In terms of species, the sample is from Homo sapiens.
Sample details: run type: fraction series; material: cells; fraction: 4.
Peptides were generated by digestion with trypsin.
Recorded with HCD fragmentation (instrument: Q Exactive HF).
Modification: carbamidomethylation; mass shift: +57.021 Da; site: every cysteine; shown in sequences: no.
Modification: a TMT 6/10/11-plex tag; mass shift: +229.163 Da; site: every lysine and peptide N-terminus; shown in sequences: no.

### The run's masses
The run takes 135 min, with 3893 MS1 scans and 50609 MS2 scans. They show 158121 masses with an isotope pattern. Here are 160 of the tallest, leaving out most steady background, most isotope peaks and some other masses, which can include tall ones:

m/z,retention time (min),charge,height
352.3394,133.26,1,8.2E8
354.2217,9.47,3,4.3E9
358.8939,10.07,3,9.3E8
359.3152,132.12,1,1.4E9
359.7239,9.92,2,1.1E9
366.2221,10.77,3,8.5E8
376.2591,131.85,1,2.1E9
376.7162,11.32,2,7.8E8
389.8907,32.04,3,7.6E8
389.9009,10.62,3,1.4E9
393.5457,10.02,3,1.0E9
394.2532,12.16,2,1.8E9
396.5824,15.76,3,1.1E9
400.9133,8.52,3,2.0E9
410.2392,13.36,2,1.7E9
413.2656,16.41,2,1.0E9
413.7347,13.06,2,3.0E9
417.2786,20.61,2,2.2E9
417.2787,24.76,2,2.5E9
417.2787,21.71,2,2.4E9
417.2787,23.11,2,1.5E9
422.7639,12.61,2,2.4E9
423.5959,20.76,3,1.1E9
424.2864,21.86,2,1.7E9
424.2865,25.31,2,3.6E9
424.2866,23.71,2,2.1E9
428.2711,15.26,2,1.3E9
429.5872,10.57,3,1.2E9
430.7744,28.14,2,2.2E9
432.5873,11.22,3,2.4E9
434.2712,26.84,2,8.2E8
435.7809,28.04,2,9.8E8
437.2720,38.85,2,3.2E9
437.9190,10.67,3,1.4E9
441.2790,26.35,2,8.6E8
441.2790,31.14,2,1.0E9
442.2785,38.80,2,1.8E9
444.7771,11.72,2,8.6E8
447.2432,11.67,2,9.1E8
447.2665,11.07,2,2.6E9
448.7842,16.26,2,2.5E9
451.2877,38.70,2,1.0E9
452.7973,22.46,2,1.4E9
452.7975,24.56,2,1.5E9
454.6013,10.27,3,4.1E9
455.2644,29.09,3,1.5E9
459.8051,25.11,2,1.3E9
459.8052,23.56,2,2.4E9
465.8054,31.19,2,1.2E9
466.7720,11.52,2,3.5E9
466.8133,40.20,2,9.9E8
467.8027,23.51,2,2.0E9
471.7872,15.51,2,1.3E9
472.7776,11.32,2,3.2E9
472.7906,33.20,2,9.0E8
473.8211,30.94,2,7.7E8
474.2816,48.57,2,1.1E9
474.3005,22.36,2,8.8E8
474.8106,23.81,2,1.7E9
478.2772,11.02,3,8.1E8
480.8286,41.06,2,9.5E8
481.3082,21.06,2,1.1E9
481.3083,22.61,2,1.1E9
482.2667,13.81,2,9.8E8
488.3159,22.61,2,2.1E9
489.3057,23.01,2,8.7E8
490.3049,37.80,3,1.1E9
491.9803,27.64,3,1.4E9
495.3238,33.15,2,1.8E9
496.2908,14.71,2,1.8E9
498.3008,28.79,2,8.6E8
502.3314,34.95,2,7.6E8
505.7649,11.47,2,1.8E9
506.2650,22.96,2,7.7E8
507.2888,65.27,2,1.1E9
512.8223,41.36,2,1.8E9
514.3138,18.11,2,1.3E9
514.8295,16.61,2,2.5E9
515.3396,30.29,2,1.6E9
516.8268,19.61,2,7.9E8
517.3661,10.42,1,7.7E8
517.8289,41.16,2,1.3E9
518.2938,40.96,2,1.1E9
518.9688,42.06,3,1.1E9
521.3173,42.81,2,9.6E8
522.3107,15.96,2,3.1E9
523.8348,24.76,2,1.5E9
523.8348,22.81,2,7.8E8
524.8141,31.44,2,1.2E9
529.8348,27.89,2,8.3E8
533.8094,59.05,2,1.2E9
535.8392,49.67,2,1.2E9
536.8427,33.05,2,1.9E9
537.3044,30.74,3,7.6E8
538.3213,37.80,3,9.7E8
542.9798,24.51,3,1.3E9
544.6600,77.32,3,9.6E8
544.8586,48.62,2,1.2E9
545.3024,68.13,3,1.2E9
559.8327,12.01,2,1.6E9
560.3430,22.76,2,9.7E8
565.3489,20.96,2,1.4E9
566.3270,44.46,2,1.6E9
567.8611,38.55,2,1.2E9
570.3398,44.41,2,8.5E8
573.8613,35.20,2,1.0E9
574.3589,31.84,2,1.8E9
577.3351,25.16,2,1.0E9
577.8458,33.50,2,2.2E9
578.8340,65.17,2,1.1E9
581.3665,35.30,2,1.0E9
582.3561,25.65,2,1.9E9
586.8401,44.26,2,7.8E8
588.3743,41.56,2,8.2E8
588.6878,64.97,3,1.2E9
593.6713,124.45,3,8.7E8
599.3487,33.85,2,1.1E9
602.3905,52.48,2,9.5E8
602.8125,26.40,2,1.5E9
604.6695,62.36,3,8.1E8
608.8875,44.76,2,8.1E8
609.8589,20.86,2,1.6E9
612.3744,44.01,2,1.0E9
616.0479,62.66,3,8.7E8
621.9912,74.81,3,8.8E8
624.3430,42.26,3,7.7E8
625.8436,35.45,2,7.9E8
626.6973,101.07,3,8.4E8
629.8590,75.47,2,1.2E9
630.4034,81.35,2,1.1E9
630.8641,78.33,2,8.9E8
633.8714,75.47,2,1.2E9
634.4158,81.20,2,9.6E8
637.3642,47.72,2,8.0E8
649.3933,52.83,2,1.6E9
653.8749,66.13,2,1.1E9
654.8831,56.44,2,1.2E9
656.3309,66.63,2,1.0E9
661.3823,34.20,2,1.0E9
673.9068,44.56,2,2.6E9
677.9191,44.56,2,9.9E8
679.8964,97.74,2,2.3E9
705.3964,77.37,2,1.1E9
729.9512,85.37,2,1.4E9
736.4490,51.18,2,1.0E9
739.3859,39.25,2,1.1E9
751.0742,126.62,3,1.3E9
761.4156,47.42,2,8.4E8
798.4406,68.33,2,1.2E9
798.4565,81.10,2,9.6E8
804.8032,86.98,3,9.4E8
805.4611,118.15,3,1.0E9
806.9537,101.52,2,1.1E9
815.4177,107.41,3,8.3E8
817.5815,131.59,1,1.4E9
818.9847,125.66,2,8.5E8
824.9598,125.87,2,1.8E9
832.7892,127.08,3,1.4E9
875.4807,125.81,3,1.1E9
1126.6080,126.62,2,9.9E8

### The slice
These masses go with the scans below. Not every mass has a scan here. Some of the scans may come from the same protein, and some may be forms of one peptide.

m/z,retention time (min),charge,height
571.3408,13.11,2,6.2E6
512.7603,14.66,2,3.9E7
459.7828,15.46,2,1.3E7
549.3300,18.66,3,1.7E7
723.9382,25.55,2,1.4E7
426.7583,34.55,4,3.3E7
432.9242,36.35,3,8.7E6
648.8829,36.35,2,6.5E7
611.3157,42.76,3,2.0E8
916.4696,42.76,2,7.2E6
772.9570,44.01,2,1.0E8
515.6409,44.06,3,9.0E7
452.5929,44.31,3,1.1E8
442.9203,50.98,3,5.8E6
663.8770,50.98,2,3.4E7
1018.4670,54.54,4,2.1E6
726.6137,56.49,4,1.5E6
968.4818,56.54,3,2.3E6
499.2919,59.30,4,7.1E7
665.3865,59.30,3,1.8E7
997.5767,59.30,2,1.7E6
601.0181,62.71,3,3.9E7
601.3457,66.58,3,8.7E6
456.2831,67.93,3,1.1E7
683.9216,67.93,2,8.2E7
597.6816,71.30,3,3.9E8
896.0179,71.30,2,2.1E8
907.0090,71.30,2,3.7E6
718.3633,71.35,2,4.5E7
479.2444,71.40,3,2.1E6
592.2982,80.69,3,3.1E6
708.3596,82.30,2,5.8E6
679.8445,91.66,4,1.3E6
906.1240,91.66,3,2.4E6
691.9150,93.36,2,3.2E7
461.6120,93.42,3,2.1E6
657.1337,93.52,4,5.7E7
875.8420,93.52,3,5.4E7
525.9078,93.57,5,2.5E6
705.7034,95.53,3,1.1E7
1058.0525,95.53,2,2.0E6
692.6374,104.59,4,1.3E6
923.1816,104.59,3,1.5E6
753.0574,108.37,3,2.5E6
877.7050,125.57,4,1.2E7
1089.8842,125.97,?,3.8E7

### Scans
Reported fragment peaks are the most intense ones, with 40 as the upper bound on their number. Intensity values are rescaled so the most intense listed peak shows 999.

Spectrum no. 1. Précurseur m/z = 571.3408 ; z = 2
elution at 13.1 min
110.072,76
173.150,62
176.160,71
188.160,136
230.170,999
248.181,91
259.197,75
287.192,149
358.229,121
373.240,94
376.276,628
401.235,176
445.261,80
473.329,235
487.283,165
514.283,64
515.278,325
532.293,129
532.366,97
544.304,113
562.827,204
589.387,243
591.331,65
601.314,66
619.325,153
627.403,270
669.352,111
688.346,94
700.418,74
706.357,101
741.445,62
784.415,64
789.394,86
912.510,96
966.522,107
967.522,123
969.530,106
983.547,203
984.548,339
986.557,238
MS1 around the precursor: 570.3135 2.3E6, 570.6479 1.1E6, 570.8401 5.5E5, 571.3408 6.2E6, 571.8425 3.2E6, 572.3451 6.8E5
Ions assigned: 230.170 whole tag, 259.197 a1, 287.192 b1, 373.240 a2, 376.276 y1, 401.235 b2, 473.329 y2, 487.283 a3, 515.278 b3, 562.827 parent-17(2+), 627.403 y4, 669.352 b5, 741.445 y5
Rank 1: GNNGPPK [probable]
Protein: Protein PRRC2C (PRRC2C, Q9Y520)

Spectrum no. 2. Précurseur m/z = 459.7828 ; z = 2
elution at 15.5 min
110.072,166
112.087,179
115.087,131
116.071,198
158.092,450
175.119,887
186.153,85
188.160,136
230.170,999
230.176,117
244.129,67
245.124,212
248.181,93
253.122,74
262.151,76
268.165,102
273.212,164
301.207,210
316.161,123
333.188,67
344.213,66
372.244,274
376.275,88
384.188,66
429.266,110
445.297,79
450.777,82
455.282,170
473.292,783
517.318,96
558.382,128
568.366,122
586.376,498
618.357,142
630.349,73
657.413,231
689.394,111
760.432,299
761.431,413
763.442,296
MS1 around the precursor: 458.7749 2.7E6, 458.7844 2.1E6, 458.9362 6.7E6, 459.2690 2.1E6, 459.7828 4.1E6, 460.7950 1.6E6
Ions assigned: 112.087 imm R-17, 158.092 y1-17, 175.119 y1, 230.170 whole tag, 245.124 y2-17, 262.151 y2, 273.212 a1, 301.207 b1, 316.161 y3-17, 333.188 y3, 372.244 b2, 445.297 a3, 450.777 parent-18(2+), 455.282 b3-18, 473.292 b3, 558.382 a4, 568.366 b4-18, 586.376 b4, 618.357 y6, 657.413 b5
Rank 1: AATLASR [secure]
Protein: L-fucose kinase (FCSK, Q8N0W3)

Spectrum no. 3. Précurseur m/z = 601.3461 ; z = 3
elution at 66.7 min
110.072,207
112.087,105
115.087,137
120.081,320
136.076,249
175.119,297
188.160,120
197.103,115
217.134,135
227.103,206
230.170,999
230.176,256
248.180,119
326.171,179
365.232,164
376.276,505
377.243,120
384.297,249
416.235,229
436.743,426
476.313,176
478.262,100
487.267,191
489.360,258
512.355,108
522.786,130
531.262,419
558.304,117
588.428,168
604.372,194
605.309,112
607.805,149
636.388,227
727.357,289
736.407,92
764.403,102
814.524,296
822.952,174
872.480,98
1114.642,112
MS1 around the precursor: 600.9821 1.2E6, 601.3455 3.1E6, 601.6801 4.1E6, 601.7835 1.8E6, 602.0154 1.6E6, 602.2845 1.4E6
Ions assigned: 112.087 imm R-17, 120.081 imm F, 230.170 whole tag, 326.171 int PQ(deam)V, 376.276 y1, 416.235 b2, 489.360 y2, 531.262 b3, 588.428 y3, 607.805 b9(2+), 636.388 y9(2+), 727.357 b5-17, 814.524 y5
Rank 1: ADDGRPFPQ(deam)VIK [secure]
Protein: Fructose-bisphosphate aldolase A (ALDOA, P04075)

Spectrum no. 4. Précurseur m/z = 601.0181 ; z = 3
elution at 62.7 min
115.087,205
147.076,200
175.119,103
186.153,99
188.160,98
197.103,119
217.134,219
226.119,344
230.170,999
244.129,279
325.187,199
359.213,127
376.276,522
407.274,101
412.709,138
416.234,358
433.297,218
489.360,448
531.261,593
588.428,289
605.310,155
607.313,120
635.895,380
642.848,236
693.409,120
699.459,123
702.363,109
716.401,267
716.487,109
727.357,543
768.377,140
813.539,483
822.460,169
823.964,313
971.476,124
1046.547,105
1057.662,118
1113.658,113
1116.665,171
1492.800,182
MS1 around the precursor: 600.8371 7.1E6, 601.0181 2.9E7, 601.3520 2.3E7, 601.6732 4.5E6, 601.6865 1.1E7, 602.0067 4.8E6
Compared with scan 3, this peptide measures about 0.98 Da lighter. Recurring here: scan 3's b2, b3, y1, y2 and y3. Shifted by that mass, divided by the ion's charge: that scan's b9(2+) to 607.313, y5 to 813.539, y9(2+) to 635.895.
Ions assigned: 226.119 int PQ, 230.170 whole tag, 325.187 int PQV, 376.276 y1, 407.274 y5(2+), 412.709 b6-17(2+), 416.234 b2, 489.360 y2, 531.261 b3, 588.428 y3, 607.313 b9(2+), 635.895 y9(2+), 693.409 y10(2+), 699.459 y4-17, 716.487 y4, 727.357 b5-17, 813.539 y5, 971.476 b7-17, 1057.662 y7
Rank 1: ADDGRPFPQVIK [secure]
Protein: Fructose-bisphosphate aldolase A (ALDOA, P04075)

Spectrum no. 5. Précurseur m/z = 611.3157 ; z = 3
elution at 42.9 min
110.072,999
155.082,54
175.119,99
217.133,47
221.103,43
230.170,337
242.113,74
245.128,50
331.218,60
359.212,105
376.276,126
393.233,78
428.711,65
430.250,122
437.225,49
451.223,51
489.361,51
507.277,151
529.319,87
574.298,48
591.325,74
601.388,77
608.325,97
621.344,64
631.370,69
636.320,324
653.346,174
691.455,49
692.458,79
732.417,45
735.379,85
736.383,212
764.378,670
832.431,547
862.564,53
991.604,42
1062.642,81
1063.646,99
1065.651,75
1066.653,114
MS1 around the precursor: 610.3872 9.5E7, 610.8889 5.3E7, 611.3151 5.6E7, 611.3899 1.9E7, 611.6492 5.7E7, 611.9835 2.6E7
Ions assigned: 110.072 imm H, 155.082 int PG, 175.119 y1, 217.133 int PF-28, 230.170 whole tag, 242.113 int PGS, 245.128 int PF, 393.233 b1, 451.223 b5(2+), 507.277 b2, 574.298 y5-17, 591.325 y5, 608.325 a3, 636.320 b3, 735.379 y7, 736.383 a4, 764.378 b4, 832.431 y8
Rank 1: YNEQHVPGSPFTAR [secure]
Protein: Filamin-A (FLNA, P21333)

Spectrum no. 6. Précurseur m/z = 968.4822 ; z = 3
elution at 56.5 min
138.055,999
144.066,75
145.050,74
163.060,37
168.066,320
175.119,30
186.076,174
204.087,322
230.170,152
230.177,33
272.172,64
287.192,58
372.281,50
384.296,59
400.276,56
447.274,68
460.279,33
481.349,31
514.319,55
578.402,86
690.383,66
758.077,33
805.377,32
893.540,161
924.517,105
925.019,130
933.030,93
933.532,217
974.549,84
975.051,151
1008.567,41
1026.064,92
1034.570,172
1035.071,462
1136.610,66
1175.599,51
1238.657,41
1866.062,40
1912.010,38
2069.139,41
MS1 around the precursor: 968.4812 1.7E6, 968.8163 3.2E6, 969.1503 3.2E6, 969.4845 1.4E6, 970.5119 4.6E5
Ions assigned: 138.055 ox HexNAc fragment, 144.066 ox HexNAc fragment, 168.066 ox HexNAc-2H2O, 175.119 y1, 186.076 ox HexNAc-H2O, 204.087 ox HexNAc, 230.170 whole tag, 272.172 y2, 287.192 b1, 372.281 a2, 400.276 b2, 447.274 y5(2+), 514.319 b3, 893.540 y5, 933.030 Y0(2+), 1008.567 y6, 1034.570 Y1(2+), 1238.657 y8
Rank 1: GLNLTEDTYKPR carrying about 1038 Da of N-glycan of unsettled composition [probable]
Protein: Galectin-3-binding protein (LGALS3BP, Q08380)

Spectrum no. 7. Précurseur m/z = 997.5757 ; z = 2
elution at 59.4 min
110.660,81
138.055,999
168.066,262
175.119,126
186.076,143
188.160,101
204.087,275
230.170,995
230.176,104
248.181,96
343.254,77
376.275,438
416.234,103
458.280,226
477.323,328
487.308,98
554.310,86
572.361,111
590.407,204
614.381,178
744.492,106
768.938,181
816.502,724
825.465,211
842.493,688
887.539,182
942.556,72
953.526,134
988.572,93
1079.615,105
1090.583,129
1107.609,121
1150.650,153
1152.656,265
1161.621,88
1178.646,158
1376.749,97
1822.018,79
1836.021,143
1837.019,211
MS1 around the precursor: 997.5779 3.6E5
Ions assigned: 230.170 whole tag, 343.254 b1, 376.275 y1, 458.280 b2, 477.323 y2, 554.310 b8(2+), 590.407 y3, 614.381 b3, 768.938 y12(2+), 816.502 y5, 825.465 b5-17, 842.493 b5, 887.539 y6, 953.526 b7-17, 988.572 parent-18(2+), 1079.615 a8, 1090.583 b8-17, 1107.609 b8, 1150.650 a9, 1152.656 y9, 1161.621 b9-17, 1178.646 b9
Rank 1: IDRLDGAHAPELTK [secure]
Protein: Glutaredoxin-3 (GLRX3, O76003)

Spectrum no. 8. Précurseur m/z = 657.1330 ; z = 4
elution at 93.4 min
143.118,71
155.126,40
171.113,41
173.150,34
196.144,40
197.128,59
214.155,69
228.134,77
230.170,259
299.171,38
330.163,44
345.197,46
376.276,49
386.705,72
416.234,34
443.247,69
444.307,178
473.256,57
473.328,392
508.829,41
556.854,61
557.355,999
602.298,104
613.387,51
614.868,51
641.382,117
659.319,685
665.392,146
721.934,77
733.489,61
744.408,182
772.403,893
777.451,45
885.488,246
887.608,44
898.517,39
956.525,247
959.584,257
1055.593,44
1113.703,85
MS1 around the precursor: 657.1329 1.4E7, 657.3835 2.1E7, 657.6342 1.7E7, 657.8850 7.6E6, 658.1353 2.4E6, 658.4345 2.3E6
Ions assigned: 143.118 int GL-28, 171.113 int GL, 228.134 int VQ, 230.170 whole tag, 299.171 int AVQ, 330.163 int ITD, 345.197 b1, 376.276 y1, 416.234 b2, 444.307 y4(2+), 473.256 b3, 473.328 y2, 508.829 y5(2+), 557.355 y6(2+), 602.298 b4, 614.868 y7(2+), 641.382 int PEGK, 659.319 b5, 665.392 y8(2+), 721.934 y9(2+), 744.408 a6, 772.403 b6, 777.451 y10-17(2+), 885.488 b7, 887.608 y4, 956.525 b8, 1055.593 b9, 1113.703 y6
Rank 1: DAGEGLLAVQITDPEGKPK [secure]
Protein: Filamin-A (FLNA, P21333)

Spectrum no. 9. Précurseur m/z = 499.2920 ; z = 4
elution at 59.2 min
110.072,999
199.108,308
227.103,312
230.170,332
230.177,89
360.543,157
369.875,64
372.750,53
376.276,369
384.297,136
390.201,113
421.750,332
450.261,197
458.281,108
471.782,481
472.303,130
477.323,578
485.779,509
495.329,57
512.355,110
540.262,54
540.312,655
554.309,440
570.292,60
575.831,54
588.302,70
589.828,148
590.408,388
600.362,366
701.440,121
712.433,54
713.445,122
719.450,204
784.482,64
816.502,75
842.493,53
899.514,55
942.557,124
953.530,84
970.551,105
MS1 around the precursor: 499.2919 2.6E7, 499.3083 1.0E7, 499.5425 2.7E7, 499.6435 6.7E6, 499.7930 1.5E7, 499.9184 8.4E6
The same neutral mass as scan 7, in a different charge state and at about the same time. The peaks in common include that scan's b2, b5, b8(2+), y1, y2, y3 and y5.
Ions assigned: 110.072 imm H, 199.108 int PE-28, 227.103 int PE, 230.170 whole tag, 369.875 b8(3+), 376.276 y1, 421.750 b5(2+), 450.261 b6(2+), 458.281 b2, 477.323 y2, 485.779 b7(2+), 554.309 b8(2+), 589.828 b9(2+), 590.408 y3, 701.440 y4-18, 719.450 y4, 816.502 y5, 842.493 b5, 899.514 b6, 942.557 a7, 953.530 b7-17, 970.551 b7
Rank 1: IDRLDGAHAPELTK [secure]
Protein: Glutaredoxin-3 (GLRX3, O76003)

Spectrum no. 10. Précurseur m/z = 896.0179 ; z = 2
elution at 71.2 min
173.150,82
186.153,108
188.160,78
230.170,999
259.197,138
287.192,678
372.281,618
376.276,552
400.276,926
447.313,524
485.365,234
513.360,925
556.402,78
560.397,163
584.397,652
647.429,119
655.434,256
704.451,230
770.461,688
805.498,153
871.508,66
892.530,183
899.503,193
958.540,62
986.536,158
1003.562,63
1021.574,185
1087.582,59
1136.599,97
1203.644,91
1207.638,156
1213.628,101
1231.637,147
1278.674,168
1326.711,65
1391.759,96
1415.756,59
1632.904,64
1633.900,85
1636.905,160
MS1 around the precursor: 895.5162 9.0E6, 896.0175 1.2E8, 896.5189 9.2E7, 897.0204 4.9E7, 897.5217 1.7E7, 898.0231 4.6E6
Ions assigned: 230.170 whole tag, 259.197 a1, 287.192 b1, 372.281 a2, 376.276 y1, 400.276 b2, 447.313 y2, 485.365 a3, 513.360 b3, 556.402 a4, 560.397 y3, 584.397 b4, 647.429 y4, 655.434 b5, 704.451 y5, 770.461 b6, 805.498 y6, 871.508 a7, 892.530 y7, 899.503 b7, 958.540 a8, 986.536 b8, 1003.562 y8-18, 1021.574 y8, 1087.582 b9, 1136.599 y9, 1203.644 a11, 1207.638 y10, 1213.628 b11-18, 1231.637 b11, 1278.674 y11, 1326.711 b12-18, 1391.759 y12, 1415.756 b13
Rank 1: GILAADESTGSIAK [secure]
Protein: Fructose-bisphosphate aldolase A (ALDOA, P04075)

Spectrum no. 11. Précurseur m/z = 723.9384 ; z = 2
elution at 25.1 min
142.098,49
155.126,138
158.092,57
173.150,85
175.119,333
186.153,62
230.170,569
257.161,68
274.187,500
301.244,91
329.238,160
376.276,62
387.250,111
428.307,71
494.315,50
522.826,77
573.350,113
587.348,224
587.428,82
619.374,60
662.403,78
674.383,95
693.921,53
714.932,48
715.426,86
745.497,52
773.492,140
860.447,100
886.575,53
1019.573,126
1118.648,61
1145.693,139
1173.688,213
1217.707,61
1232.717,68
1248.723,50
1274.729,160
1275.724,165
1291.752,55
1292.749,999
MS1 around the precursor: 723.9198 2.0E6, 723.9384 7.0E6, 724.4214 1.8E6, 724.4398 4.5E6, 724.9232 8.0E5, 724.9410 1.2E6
Ions assigned: 158.092 y1-17, 175.119 y1, 230.170 whole tag, 257.161 y2-17, 274.187 y2, 494.315 b5(2+), 522.826 b6(2+), 587.348 b7(2+), 587.428 b1, 674.383 y6, 714.932 parent-18(2+), 715.426 parent-17(2+), 745.497 a3, 773.492 b3, 860.447 y8, 886.575 b4, 1145.693 a7, 1173.688 b7
Rank 1: KGEITGEVR [uncertain]; or KGELTGEVR [uncertain]
Mass alone cannot separate the I and L versions.
Protein: Filamin-A (FLNA, P21333) (or a close relative)

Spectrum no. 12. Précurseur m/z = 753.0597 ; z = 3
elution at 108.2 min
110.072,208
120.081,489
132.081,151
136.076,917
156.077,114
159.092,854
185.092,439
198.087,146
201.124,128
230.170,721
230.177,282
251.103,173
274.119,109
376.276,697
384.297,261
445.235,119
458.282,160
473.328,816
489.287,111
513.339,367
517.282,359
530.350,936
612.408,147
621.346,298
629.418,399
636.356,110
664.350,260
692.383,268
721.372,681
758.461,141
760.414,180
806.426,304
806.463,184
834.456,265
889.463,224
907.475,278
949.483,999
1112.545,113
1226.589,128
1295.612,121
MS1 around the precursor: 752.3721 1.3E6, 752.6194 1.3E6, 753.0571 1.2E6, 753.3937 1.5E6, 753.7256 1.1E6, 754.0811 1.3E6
Ions assigned: 120.081 imm F, 136.076 imm Y, 159.092 imm W, 230.170 whole tag, 274.119 int SW, 376.276 y1, 473.328 y2, 489.287 a3, 517.282 b3, 530.350 y3, 629.418 y4, 636.356 a4, 664.350 b4, 721.372 b5, 758.461 y5, 806.463 a6, 834.456 b6, 949.483 b7, 1112.545 b8, 1226.589 b9, 1295.612 b10-18
Rank 1: GTEFGIDYNSWEVGPK [secure]
Protein: Protein AAR2 homolog (AAR2, Q9Y312)

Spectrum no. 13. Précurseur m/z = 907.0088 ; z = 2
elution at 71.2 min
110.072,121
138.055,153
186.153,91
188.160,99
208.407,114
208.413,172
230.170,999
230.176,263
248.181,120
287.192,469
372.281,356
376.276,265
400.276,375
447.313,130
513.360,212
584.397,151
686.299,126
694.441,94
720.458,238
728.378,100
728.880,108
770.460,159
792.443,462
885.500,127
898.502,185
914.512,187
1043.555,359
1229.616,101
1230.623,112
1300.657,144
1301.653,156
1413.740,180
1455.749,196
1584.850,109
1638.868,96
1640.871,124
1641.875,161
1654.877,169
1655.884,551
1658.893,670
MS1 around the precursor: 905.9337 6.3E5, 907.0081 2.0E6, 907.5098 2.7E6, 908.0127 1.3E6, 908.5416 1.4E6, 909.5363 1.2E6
Against scan 10, this peptide measures about 21.98 Da heavier. Shared peaks include that scan's b1, b2, b3, b4, b6, y1 and y2. Moved by the same mass: that scan's y8 to 1043.555, y10 to 1229.616, y11 to 1300.657, y12 to 1413.740.
Ions assigned: 230.170 whole tag, 287.192 b1, 372.281 a2, 376.276 y1, 400.276 b2, 447.313 y2, 513.360 b3, 584.397 b4, 770.460 b6, 898.502 parent-17(2+), 1043.555 y8, 1229.616 y10, 1230.623 y10 M+1, 1300.657 y11, 1301.653 y11 M+1, 1413.740 y12
Rank 1: GILAADESTGSIAK + a sodium ion in place of a proton (+21.982 Da) (site open) [probable]
Protein: Fructose-bisphosphate aldolase A (ALDOA, P04075)

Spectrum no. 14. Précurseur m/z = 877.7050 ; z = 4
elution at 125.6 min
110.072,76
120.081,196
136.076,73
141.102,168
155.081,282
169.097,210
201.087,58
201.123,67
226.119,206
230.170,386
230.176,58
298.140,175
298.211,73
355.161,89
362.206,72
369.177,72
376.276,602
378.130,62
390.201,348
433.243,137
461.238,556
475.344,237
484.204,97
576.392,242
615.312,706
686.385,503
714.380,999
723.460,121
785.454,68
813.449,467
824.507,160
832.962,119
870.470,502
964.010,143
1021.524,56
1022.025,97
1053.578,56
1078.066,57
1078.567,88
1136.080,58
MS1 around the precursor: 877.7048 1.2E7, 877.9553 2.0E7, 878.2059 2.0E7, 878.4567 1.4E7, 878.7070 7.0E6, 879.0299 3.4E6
Ions assigned: 120.081 imm F, 141.102 int AP-28, 155.081 int PG, 169.097 int AP, 201.087 int AE, 201.123 int TV, 226.119 int APG, 230.170 whole tag, 298.140 int PAE, 355.161 int GPAE, 362.206 a1, 369.177 int PAEA, 376.276 y1, 378.130 int DFD, 390.201 b1, 433.243 a2, 461.238 b2, 475.344 y2, 484.204 int PAEAD, 576.392 y3, 615.312 b4, 686.385 a5, 714.380 b5, 723.460 y4, 785.454 a6, 813.449 b6, 824.507 y5, 832.962 y12(2+), 870.470 b7, 964.010 y14(2+), 1021.524 y15(2+), 1022.025 y15(2+) M+1, 1053.578 y7, 1078.066 y16(2+), 1078.567 y16(2+) M+1
Rank 1: CAPGVVGPAEADIDFDIIRNDNDTFTVK [secure]
Protein: Filamin-A (FLNA, P21333)

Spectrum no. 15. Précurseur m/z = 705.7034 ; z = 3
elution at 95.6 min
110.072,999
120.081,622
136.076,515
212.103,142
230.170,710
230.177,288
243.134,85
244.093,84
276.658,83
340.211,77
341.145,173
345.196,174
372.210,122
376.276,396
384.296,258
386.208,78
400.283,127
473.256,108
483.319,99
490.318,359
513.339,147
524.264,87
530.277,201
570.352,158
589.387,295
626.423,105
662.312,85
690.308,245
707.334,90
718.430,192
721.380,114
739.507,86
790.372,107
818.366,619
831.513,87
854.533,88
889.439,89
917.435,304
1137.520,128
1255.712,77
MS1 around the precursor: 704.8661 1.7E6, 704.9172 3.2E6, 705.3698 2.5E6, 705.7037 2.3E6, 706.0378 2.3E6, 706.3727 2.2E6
Ions assigned: 120.081 imm F, 136.076 imm Y, 230.170 whole tag, 243.134 int LE, 376.276 y1, 473.256 b2, 490.318 y2, 530.277 b3, 589.387 y3, 662.312 a4, 690.308 b4, 718.430 y4, 790.372 a5, 818.366 b5, 831.513 y5, 889.439 a6, 917.435 b6, 1137.520 b8
Rank 1: NEGCQVYGFLEVNK [secure]
Protein: Endoplasmic reticulum-Golgi intermediate compartment protein 3 (ERGIC3, Q9Y282)

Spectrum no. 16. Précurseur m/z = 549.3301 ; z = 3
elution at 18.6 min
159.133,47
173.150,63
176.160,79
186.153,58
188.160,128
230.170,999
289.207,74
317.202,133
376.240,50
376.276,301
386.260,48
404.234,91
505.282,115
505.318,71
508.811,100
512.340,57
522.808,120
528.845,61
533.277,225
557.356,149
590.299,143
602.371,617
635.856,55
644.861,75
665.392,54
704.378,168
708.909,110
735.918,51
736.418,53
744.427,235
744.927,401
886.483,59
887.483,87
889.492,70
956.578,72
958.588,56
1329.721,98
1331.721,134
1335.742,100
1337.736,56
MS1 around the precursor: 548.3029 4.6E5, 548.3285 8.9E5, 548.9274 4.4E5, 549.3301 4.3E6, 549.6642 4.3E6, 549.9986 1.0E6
Ions assigned: 230.170 whole tag, 289.207 a1, 317.202 b1, 376.240 a2, 376.276 y1, 404.234 b2, 505.282 a3, 505.318 y2, 512.340 int GPK, 522.808 b6(2+), 528.845 y5(2+), 533.277 b3, 557.356 y6(2+), 590.299 b4, 602.371 y3, 635.856 b8(2+), 665.392 y8(2+)
Rank 1: SSEGPKPEK [secure]
Protein: Protein PRRC2C (PRRC2C, Q9Y520)

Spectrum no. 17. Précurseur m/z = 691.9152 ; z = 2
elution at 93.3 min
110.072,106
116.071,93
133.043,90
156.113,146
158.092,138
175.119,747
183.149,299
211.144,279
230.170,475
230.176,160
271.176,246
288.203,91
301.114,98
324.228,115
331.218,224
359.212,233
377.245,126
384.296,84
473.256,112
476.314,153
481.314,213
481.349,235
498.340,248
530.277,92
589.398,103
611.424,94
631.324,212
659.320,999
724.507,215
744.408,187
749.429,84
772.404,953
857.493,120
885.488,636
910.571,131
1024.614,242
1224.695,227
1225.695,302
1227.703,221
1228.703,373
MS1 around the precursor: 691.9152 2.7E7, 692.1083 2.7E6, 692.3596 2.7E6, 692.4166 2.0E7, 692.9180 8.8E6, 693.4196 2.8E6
Ions assigned: 158.092 y1-17, 175.119 y1, 183.149 int LP-28, 211.144 int LP, 230.170 whole tag, 271.176 y2-17, 288.203 y2, 301.114 int NGE, 324.228 int LLP, 331.218 a1, 359.212 b1, 473.256 b2, 481.314 y4-17, 498.340 y4, 530.277 b3, 611.424 y5, 631.324 a4, 659.320 b4, 724.507 y6, 744.408 a5, 772.404 b5, 857.493 a6, 885.488 b6, 910.571 y8, 1024.614 y9
Rank 1: ENGELLPILR [secure]
Protein: Glutaredoxin-3 (GLRX3, O76003)

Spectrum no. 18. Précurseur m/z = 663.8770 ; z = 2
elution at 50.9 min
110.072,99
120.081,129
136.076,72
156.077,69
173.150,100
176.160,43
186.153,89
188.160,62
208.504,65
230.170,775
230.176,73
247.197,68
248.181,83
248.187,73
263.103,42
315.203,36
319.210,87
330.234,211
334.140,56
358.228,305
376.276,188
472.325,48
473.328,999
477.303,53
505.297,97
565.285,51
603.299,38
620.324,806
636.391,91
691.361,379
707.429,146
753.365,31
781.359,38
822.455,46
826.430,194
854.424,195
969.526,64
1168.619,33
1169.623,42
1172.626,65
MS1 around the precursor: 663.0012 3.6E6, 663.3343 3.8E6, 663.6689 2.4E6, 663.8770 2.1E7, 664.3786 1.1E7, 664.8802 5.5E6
Ions assigned: 120.081 imm F, 136.076 imm Y, 230.170 whole tag, 263.103 int FD, 330.234 a1, 334.140 int FDA, 358.228 b1, 376.276 y1, 473.328 y2, 477.303 a2, 505.297 b2, 603.299 b3-17, 620.324 b3, 636.391 y3, 691.361 b4, 707.429 y4, 822.455 y5, 826.430 a5, 854.424 b5, 969.526 y6
Rank 1: QFDAYPK [secure]
Protein: Endoplasmic reticulum-Golgi intermediate compartment protein 3 (ERGIC3, Q9Y282)

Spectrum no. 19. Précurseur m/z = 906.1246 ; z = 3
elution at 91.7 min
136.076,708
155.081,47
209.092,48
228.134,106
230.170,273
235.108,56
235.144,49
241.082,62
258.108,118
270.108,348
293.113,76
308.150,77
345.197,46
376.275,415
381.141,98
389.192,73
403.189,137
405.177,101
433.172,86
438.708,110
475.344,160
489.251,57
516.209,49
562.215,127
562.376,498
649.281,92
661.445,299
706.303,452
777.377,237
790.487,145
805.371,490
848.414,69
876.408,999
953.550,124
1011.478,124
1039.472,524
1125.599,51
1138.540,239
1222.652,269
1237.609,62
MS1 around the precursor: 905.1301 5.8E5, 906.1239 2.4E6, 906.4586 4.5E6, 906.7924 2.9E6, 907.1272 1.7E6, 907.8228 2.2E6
Ions assigned: 136.076 imm Y, 155.081 int PG, 228.134 int VQ, 230.170 whole tag, 235.108 int AY, 258.108 int QE, 270.108 int PGD, 293.113 int YE, 345.197 b1, 376.275 y1, 433.172 int PGDY, 475.344 y2, 489.251 b3, 562.215 int PGDYE, 562.376 y3, 649.281 b4, 661.445 y4, 706.303 b5, 777.377 a6, 790.487 y5, 805.371 b6, 848.414 a7, 876.408 b7, 953.550 y6, 1011.478 a8, 1039.472 b8, 1125.599 y8, 1138.540 b9, 1222.652 y9, 1237.609 b10
Rank 1: DGSCGVAYVVQEPGDYEVSVK [secure]
Protein: Filamin-A (FLNA, P21333)

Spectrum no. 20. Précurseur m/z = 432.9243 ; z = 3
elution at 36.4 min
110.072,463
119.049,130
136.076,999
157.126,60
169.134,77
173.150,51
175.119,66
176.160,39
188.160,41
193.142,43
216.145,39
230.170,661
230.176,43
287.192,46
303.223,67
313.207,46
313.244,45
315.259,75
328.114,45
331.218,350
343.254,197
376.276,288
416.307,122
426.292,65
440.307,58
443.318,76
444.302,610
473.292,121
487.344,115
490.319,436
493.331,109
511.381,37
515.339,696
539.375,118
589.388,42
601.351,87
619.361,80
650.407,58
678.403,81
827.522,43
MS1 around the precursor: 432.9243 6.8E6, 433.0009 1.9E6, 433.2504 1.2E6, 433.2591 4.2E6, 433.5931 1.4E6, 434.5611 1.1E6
Ions assigned: 136.076 imm Y, 230.170 whole tag, 303.223 a1, 331.218 b1, 376.276 y1, 416.307 a2, 426.292 b2-18, 444.302 b2, 473.292 y2-17, 487.344 a3, 490.319 y2, 515.339 b3, 601.351 y3-18, 619.361 y3, 650.407 a4, 678.403 b4
Rank 1: TIAYENK [secure]
Protein: Galectin-3-binding protein (LGALS3BP, Q08380)

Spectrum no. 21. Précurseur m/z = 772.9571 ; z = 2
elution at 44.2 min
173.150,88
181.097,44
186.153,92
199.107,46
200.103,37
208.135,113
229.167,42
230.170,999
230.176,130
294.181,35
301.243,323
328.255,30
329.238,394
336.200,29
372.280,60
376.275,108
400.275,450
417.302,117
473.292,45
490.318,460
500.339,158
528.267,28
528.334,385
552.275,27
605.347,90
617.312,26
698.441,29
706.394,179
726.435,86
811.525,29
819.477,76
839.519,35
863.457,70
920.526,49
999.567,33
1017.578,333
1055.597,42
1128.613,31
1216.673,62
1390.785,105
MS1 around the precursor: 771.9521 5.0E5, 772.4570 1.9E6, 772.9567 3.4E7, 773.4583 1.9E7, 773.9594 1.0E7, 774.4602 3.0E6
Ions assigned: 181.097 int PT-18, 199.107 int PT, 200.103 int AQ, 230.170 whole tag, 301.243 a1, 329.238 b1, 372.280 a2, 376.275 y1, 400.275 b2, 473.292 y2-17, 490.318 y2, 500.339 a3, 528.267 int PTITD, 528.334 b3, 605.347 y3, 698.441 a5, 706.394 y4, 726.435 b5, 811.525 a6, 819.477 y5, 839.519 b6, 920.526 y6, 999.567 y7-18, 1017.578 y7, 1055.597 b8, 1128.613 y8-17, 1216.673 y9
Rank 1: VAQPTITDNK [secure]
Protein: Filamin-A (FLNA, P21333)

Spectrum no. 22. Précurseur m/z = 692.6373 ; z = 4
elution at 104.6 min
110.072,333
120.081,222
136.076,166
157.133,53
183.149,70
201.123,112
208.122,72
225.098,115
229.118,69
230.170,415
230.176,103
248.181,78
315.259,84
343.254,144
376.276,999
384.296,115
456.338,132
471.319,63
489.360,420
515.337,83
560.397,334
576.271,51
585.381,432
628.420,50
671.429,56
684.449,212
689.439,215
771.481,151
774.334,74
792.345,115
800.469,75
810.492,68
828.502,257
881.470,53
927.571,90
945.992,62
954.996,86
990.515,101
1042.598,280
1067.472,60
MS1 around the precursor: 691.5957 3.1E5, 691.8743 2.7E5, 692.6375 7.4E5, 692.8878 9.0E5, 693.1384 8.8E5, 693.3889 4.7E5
Ions assigned: 110.072 imm H, 201.123 int EV-28, 225.098 int SH, 229.118 int EV, 230.170 whole tag, 315.259 a1, 343.254 b1, 376.276 y1, 456.338 b2, 489.360 y2, 560.397 y3, 585.381 b3, 671.429 y4-18, 684.449 b4, 689.439 y4, 771.481 b5, 810.492 b6-18, 828.502 b6, 881.470 b15-18(2+), 927.571 b7, 945.992 b16-18(2+), 954.996 b16(2+), 990.515 b17(2+), 1042.598 b8
Rank 1: ILEVSGVDLQNASHSEAVEAIK [secure]
Protein: InaD-like protein (PATJ, Q8NI35)

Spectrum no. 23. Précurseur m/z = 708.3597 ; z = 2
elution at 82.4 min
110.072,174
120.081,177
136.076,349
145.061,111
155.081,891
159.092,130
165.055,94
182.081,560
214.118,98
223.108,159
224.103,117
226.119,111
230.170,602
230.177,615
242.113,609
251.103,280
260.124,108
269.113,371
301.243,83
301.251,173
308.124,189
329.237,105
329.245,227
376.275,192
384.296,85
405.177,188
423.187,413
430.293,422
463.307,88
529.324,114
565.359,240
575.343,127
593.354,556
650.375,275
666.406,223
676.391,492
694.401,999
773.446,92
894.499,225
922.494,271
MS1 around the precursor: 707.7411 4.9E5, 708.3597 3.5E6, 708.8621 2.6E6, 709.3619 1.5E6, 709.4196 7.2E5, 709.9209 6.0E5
Ions assigned: 136.076 imm Y, 145.061 int GS, 155.081 int PG, 182.081 y1, 224.103 int PGS-18, 226.119 int APG, 230.170 whole tag, 242.113 int PGS, 251.103 y2-18, 269.113 y2, 301.243 a1, 308.124 y3-18, 329.237 b1, 405.177 y4-18, 423.187 y4, 430.293 b2, 565.359 a3, 575.343 b3-18, 593.354 b3, 666.406 a4, 676.391 b4-18, 694.401 b4, 773.446 b5-18, 894.499 a6, 922.494 b6
Rank 1: VTYTPMAPGSY [secure]
Protein: Filamin-A (FLNA, P21333)

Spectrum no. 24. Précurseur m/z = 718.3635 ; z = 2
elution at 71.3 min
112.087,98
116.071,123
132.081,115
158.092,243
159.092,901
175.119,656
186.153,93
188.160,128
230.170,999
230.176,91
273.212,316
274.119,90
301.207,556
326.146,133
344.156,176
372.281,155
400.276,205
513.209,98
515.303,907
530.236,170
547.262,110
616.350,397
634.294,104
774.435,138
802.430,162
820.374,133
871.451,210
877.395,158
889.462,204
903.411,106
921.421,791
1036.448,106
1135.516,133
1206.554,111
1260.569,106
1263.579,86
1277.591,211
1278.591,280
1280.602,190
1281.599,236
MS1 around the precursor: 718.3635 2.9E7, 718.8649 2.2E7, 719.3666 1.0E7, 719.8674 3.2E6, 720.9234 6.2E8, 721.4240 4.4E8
Ions assigned: 112.087 imm R-17, 158.092 y1-17, 159.092 imm W, 175.119 y1, 230.170 whole tag, 273.212 a1, 274.119 int WS, 301.207 b1, 344.156 y3-17, 372.281 a2, 400.276 b2, 515.303 b3, 530.236 y4-17, 547.262 y4, 616.350 b4, 634.294 y5, 774.435 a5, 802.430 b5, 820.374 y6, 871.451 b6-18, 889.462 b6, 903.411 y7-18, 921.421 y7, 1036.448 y8, 1135.516 y9
Rank 1: AVDTWSWGER [secure]
Protein: Galectin-3-binding protein (LGALS3BP, Q08380)

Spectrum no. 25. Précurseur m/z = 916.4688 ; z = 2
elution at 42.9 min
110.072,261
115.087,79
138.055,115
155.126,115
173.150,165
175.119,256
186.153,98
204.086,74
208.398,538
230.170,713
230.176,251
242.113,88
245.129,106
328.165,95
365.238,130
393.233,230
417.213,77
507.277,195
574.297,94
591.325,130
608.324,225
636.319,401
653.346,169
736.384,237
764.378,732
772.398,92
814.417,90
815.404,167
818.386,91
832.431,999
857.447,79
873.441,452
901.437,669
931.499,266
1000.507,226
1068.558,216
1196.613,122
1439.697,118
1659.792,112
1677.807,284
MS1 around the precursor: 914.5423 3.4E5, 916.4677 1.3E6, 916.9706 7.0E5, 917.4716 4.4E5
The same neutral mass as scan 5, in a different charge state and at about the same time. Recurring here: scan 5's b1, b2, b3, b4, y1, y5 and y8.
Ions assigned: 110.072 imm H, 175.119 y1, 230.170 whole tag, 242.113 int PGS, 245.129 int PF, 365.238 a1, 393.233 b1, 417.213 int PFTA, 507.277 b2, 574.297 y5-17, 591.325 y5, 608.324 a3, 636.319 b3, 736.384 a4, 764.378 b4, 814.417 y8-18, 815.404 y8-17, 832.431 y8, 873.441 a5, 901.437 b5, 931.499 y9, 1000.507 b6, 1068.558 y10, 1196.613 y11, 1439.697 y13
Rank 1: YNEQHVPGSPFTAR [secure]
Protein: Filamin-A (FLNA, P21333)

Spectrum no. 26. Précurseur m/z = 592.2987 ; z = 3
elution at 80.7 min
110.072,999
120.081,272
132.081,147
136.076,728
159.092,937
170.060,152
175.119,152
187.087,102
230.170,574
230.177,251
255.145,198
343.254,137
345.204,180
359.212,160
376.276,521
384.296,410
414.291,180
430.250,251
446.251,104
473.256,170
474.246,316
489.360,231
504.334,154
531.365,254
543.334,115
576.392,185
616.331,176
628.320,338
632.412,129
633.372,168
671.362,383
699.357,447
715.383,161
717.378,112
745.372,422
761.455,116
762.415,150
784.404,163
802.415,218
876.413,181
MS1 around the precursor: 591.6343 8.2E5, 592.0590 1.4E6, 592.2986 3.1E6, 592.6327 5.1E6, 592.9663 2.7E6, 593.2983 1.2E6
Ions assigned: 110.072 imm H, 120.081 imm F, 159.092 imm W, 175.119 y1, 230.170 whole tag, 255.145 y2-17, 359.212 b1, 430.250 b2, 616.331 b3, 633.372 y5, 717.378 a4, 745.372 b4, 762.415 y6, 876.413 b5
Rank 1: EAWEMHEFLTPR [secure]
Protein: InaD-like protein (PATJ, Q8NI35)

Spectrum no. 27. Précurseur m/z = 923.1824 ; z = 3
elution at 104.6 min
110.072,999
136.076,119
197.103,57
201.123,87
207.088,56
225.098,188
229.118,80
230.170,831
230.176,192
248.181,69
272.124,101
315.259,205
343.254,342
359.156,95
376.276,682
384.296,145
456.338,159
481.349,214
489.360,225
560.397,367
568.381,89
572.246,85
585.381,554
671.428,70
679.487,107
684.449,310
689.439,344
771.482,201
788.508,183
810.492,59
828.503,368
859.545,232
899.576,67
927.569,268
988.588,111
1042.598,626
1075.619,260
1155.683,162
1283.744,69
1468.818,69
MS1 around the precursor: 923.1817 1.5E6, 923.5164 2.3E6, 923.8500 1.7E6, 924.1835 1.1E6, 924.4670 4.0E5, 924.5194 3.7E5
The same neutral mass as scan 22, in a different charge state and at about the same time. The peaks in common include scan 22's b5, b6, b7, b8, y1, y2, y3 and y4.
Ions assigned: 110.072 imm H, 197.103 int SH-28, 201.123 int EV-28, 207.088 int SH-18, 225.098 int SH, 229.118 int EV, 230.170 whole tag, 272.124 int GVD, 315.259 a1, 343.254 b1, 359.156 int SGVD, 376.276 y1, 456.338 b2, 489.360 y2, 560.397 y3, 585.381 b3, 671.428 y4-18, 684.449 b4, 689.439 y4, 771.482 b5, 788.508 y5, 810.492 b6-18, 828.503 b6, 859.545 y6, 899.576 a7, 927.569 b7, 988.588 y7, 1042.598 b8, 1075.619 y8, 1155.683 b9, 1283.744 b10, 1468.818 b12
Rank 1: ILEVSGVDLQNASHSEAVEAIK [secure]
Protein: InaD-like protein (PATJ, Q8NI35)

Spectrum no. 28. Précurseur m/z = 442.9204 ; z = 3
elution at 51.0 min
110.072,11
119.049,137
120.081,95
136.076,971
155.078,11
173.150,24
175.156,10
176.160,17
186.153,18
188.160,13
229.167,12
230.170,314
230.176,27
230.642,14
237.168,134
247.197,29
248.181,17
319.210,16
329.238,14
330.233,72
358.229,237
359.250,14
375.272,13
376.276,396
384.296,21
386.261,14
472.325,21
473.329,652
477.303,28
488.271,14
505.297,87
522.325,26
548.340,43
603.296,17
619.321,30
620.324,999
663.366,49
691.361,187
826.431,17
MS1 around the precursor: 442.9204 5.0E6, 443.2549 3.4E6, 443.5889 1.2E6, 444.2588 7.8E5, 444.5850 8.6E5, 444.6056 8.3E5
The same neutral mass as scan 18, at another charge and at about the same time. Recurring here: scan 18's b1, b2, b3, b4, y1 and y2.
Ions assigned: 120.081 imm F, 136.076 imm Y, 230.170 whole tag, 237.168 y2(2+), 330.233 a1, 358.229 b1, 359.250 y1-17, 376.276 y1, 473.329 y2, 477.303 a2, 488.271 b2-17, 505.297 b2, 603.296 b3-17, 620.324 b3, 663.366 a4, 691.361 b4
Rank 1: QFDAYPK [secure]
Protein: Endoplasmic reticulum-Golgi intermediate compartment protein 3 (ERGIC3, Q9Y282)

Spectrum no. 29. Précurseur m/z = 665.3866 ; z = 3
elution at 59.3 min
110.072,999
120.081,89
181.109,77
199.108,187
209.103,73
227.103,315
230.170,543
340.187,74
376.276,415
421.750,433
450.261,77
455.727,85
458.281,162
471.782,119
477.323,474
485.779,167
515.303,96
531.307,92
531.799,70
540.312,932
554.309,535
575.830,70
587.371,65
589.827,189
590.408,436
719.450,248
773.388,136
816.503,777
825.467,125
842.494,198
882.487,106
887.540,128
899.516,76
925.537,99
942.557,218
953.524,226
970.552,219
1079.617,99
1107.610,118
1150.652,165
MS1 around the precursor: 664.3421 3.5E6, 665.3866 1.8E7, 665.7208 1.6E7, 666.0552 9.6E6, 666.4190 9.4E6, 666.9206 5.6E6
Same neutral mass as scan 9, in a different charge state and at about the same time. Recurring here: that scan's b7(2+), b8(2+), b9(2+), y1, y2, y3, y4 and y5.
Ions assigned: 110.072 imm H, 181.109 int AH-28, 199.108 int PE-28, 209.103 int AH, 227.103 int PE, 230.170 whole tag, 340.187 int PEL, 376.276 y1, 421.750 b5(2+), 450.261 b6(2+), 458.281 b2, 477.323 y2, 485.779 b7(2+), 554.309 b8(2+), 589.827 b9(2+), 590.408 y3, 719.450 y4, 816.503 y5, 825.467 b5-17, 842.494 b5, 882.487 b6-17, 887.540 y6, 899.516 b6, 942.557 a7, 953.524 b7-17, 970.552 b7, 1079.617 a8, 1107.610 b8
Rank 1: IDRLDGAHAPELTK [secure]
Protein: Glutaredoxin-3 (GLRX3, O76003)

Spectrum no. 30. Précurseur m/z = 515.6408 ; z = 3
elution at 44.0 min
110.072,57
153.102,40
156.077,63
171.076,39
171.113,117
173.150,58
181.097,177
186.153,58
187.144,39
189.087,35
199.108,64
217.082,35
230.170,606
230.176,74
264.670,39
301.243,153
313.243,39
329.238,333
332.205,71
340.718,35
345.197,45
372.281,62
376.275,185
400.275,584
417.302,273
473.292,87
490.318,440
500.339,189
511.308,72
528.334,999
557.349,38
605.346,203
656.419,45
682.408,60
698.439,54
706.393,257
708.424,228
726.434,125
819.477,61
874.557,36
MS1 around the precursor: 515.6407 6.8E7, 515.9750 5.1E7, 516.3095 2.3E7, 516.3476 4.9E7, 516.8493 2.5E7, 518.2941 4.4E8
Same neutral mass as scan 21, at another charge and at about the same time. Shared peaks include scan 21's b2, b3, b5, y1, y2, y3, y4 and y5.
Ions assigned: 171.113 int PT-28, 181.097 int PT-18, 189.087 int TD-28, 199.108 int PT, 217.082 int TD, 230.170 whole tag, 301.243 a1, 329.238 b1, 372.281 a2, 376.275 y1, 400.275 b2, 473.292 y2-17, 490.318 y2, 500.339 a3, 511.308 b3-17, 528.334 b3, 605.346 y3, 698.439 a5, 706.393 y4, 708.424 b5-18, 726.434 b5, 819.477 y5
Rank 1: VAQPTITDNK [secure]
Protein: Filamin-A (FLNA, P21333)

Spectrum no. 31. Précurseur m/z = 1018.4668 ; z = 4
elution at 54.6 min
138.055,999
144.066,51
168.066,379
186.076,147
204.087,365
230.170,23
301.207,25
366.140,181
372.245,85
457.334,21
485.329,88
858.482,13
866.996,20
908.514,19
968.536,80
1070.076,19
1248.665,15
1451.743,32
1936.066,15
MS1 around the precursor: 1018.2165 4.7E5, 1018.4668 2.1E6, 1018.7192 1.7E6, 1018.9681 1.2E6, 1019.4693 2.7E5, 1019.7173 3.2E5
Ions assigned: 138.055 ox HexNAc fragment, 144.066 ox HexNAc fragment, 168.066 ox HexNAc-2H2O, 186.076 ox HexNAc-H2O, 204.087 ox HexNAc, 230.170 whole tag, 301.207 b1, 366.140 ox HexHexNAc, 372.245 b2, 457.334 a3, 485.329 b3, 866.996 Y0(2+), 968.536 Y1(2+), 1070.076 Y2(2+), 1248.665 y10, 1936.066 Y1
Rank 1: AAIPSALDTNSSK plus an N-glycan near 2337 Da; its composition is open, taking the precursor as the M+1 isotope peak [probable]
Protein: Galectin-3-binding protein (LGALS3BP, Q08380)

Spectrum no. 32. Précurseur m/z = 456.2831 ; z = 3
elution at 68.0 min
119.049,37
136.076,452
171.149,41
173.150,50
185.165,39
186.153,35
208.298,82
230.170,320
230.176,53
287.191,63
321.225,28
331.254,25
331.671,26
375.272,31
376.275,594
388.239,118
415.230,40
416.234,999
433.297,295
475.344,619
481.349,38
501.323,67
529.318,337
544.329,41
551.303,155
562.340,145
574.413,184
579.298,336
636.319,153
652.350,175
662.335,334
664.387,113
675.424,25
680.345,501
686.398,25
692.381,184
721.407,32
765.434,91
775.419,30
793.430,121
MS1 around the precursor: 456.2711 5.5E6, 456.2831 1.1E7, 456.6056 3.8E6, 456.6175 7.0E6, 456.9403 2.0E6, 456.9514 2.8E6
Ions assigned: 136.076 imm Y, 230.170 whole tag, 287.191 b1, 376.275 y1, 388.239 a2, 416.234 b2, 475.344 y2, 551.303 a3, 574.413 y3, 579.298 b3, 652.350 a4, 662.335 b4-18, 680.345 b4, 765.434 a5, 775.419 b5-18, 793.430 b5
Rank 1: GEYTLVVK [secure]
Protein: Filamin-A (FLNA, P21333)

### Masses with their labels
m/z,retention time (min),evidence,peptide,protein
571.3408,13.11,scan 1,GNNGPPK,PRRC2C
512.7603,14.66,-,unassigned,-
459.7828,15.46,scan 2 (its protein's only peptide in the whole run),AATLASR,FCSK (rests on one peptide)
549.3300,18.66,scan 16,SSEGPKPEK,PRRC2C
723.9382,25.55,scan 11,KGEITGEVR (I or L uncertain),FLNA (or a close relative)
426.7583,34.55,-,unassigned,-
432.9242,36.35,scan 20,TIAYENK,LGALS3BP
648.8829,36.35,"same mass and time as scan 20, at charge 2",TIAYENK,LGALS3BP
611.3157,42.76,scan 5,YNEQHVPGSPFTAR,FLNA
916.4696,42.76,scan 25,YNEQHVPGSPFTAR,FLNA
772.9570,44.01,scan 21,VAQPTITDNK,FLNA
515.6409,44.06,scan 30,VAQPTITDNK,FLNA
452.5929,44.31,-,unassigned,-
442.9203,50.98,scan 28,QFDAYPK,ERGIC3
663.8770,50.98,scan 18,QFDAYPK,ERGIC3
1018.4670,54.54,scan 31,"AAIPSALDTNSSK carrying about 2337 Da of N-glycan of unsettled composition, taking the precursor as the M+1 isotope peak",LGALS3BP
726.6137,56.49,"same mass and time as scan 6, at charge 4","GLNLTEDTYKPR with an N-glycan of about 1038 Da, composition not settled",LGALS3BP
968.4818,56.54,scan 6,"GLNLTEDTYKPR with an N-glycan of about 1038 Da, composition not settled",LGALS3BP
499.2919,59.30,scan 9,IDRLDGAHAPELTK,GLRX3
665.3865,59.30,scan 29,IDRLDGAHAPELTK,GLRX3
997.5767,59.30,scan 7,IDRLDGAHAPELTK,GLRX3
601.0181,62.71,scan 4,ADDGRPFPQVIK,ALDOA
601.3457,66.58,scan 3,ADDGRPFPQ(deam)VIK,ALDOA
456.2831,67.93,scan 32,GEYTLVVK,FLNA
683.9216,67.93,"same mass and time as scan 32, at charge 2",GEYTLVVK,FLNA
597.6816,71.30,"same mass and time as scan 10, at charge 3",GILAADESTGSIAK,ALDOA
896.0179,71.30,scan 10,GILAADESTGSIAK,ALDOA
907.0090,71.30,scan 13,"GILAADESTGSIAK plus a sodium ion in place of a proton (+21.982 Da), site not determined",ALDOA
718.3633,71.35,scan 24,AVDTWSWGER,LGALS3BP
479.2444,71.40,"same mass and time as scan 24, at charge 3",AVDTWSWGER,LGALS3BP
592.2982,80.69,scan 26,EAWEMHEFLTPR,PATJ
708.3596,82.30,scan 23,VTYTPMAPGSY,FLNA
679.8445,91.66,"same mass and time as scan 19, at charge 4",DGSCGVAYVVQEPGDYEVSVK,FLNA
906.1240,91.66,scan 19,DGSCGVAYVVQEPGDYEVSVK,FLNA
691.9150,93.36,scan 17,ENGELLPILR,GLRX3
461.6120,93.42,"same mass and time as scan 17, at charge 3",ENGELLPILR,GLRX3
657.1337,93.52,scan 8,DAGEGLLAVQITDPEGKPK,FLNA
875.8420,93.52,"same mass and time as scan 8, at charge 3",DAGEGLLAVQITDPEGKPK,FLNA
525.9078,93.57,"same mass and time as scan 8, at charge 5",DAGEGLLAVQITDPEGKPK,FLNA
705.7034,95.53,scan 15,NEGCQVYGFLEVNK,ERGIC3
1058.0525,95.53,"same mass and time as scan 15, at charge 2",NEGCQVYGFLEVNK,ERGIC3
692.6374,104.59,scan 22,ILEVSGVDLQNASHSEAVEAIK,PATJ
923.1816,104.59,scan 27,ILEVSGVDLQNASHSEAVEAIK,PATJ
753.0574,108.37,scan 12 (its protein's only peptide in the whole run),GTEFGIDYNSWEVGPK,AAR2 (rests on one peptide)
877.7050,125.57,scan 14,CAPGVVGPAEADIDFDIIRNDNDTFTVK,FLNA
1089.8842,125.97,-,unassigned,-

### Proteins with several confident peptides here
- Scans 1 and 16: 2 peptides of Protein PRRC2C (PRRC2C, Q9Y520). These scans cover residues 975-983 and 1556-1562 of its 2896 residues.
- Scans 3, 4, 10 and 13: 2 peptides of Fructose-bisphosphate aldolase A (ALDOA, P04075). These scans cover residues 29-42 and 88-99 of its 364 residues.
- Scans 5, 8, 11, 14, 19, 21, 23, 25, 30 and 32: 8 peptides of Filamin-A (FLNA, P21333). These scans cover residues 810-837, 1574-1592, 1801-1809, 1815-1824, 1938-1951, 2290-2310, 2485-2495 and 2624-2631 of its 2647 residues. 1 of the peptides could also come from a close relative.
- Scans 6, 20, 24 and 31: 4 peptides of Galectin-3-binding protein (LGALS3BP, Q08380). These scans cover residues 324-333, 396-407, 515-521 and 542-554 of its 585 residues.
- Scans 7, 9, 17 and 29: 2 peptides of Glutaredoxin-3 (GLRX3, O76003). These scans cover residues 97-110 and 323-332 of its 335 residues.
- Scans 15, 18 and 28: 2 peptides of Endoplasmic reticulum-Golgi intermediate compartment protein 3 (ERGIC3, Q9Y282). These scans cover residues 9-15 and 196-209 of its 383 residues.
- Scans 22, 26 and 27: 2 peptides of InaD-like protein (PATJ, Q8NI35). These scans cover residues 849-860 and 1125-1146 of its 1801 residues.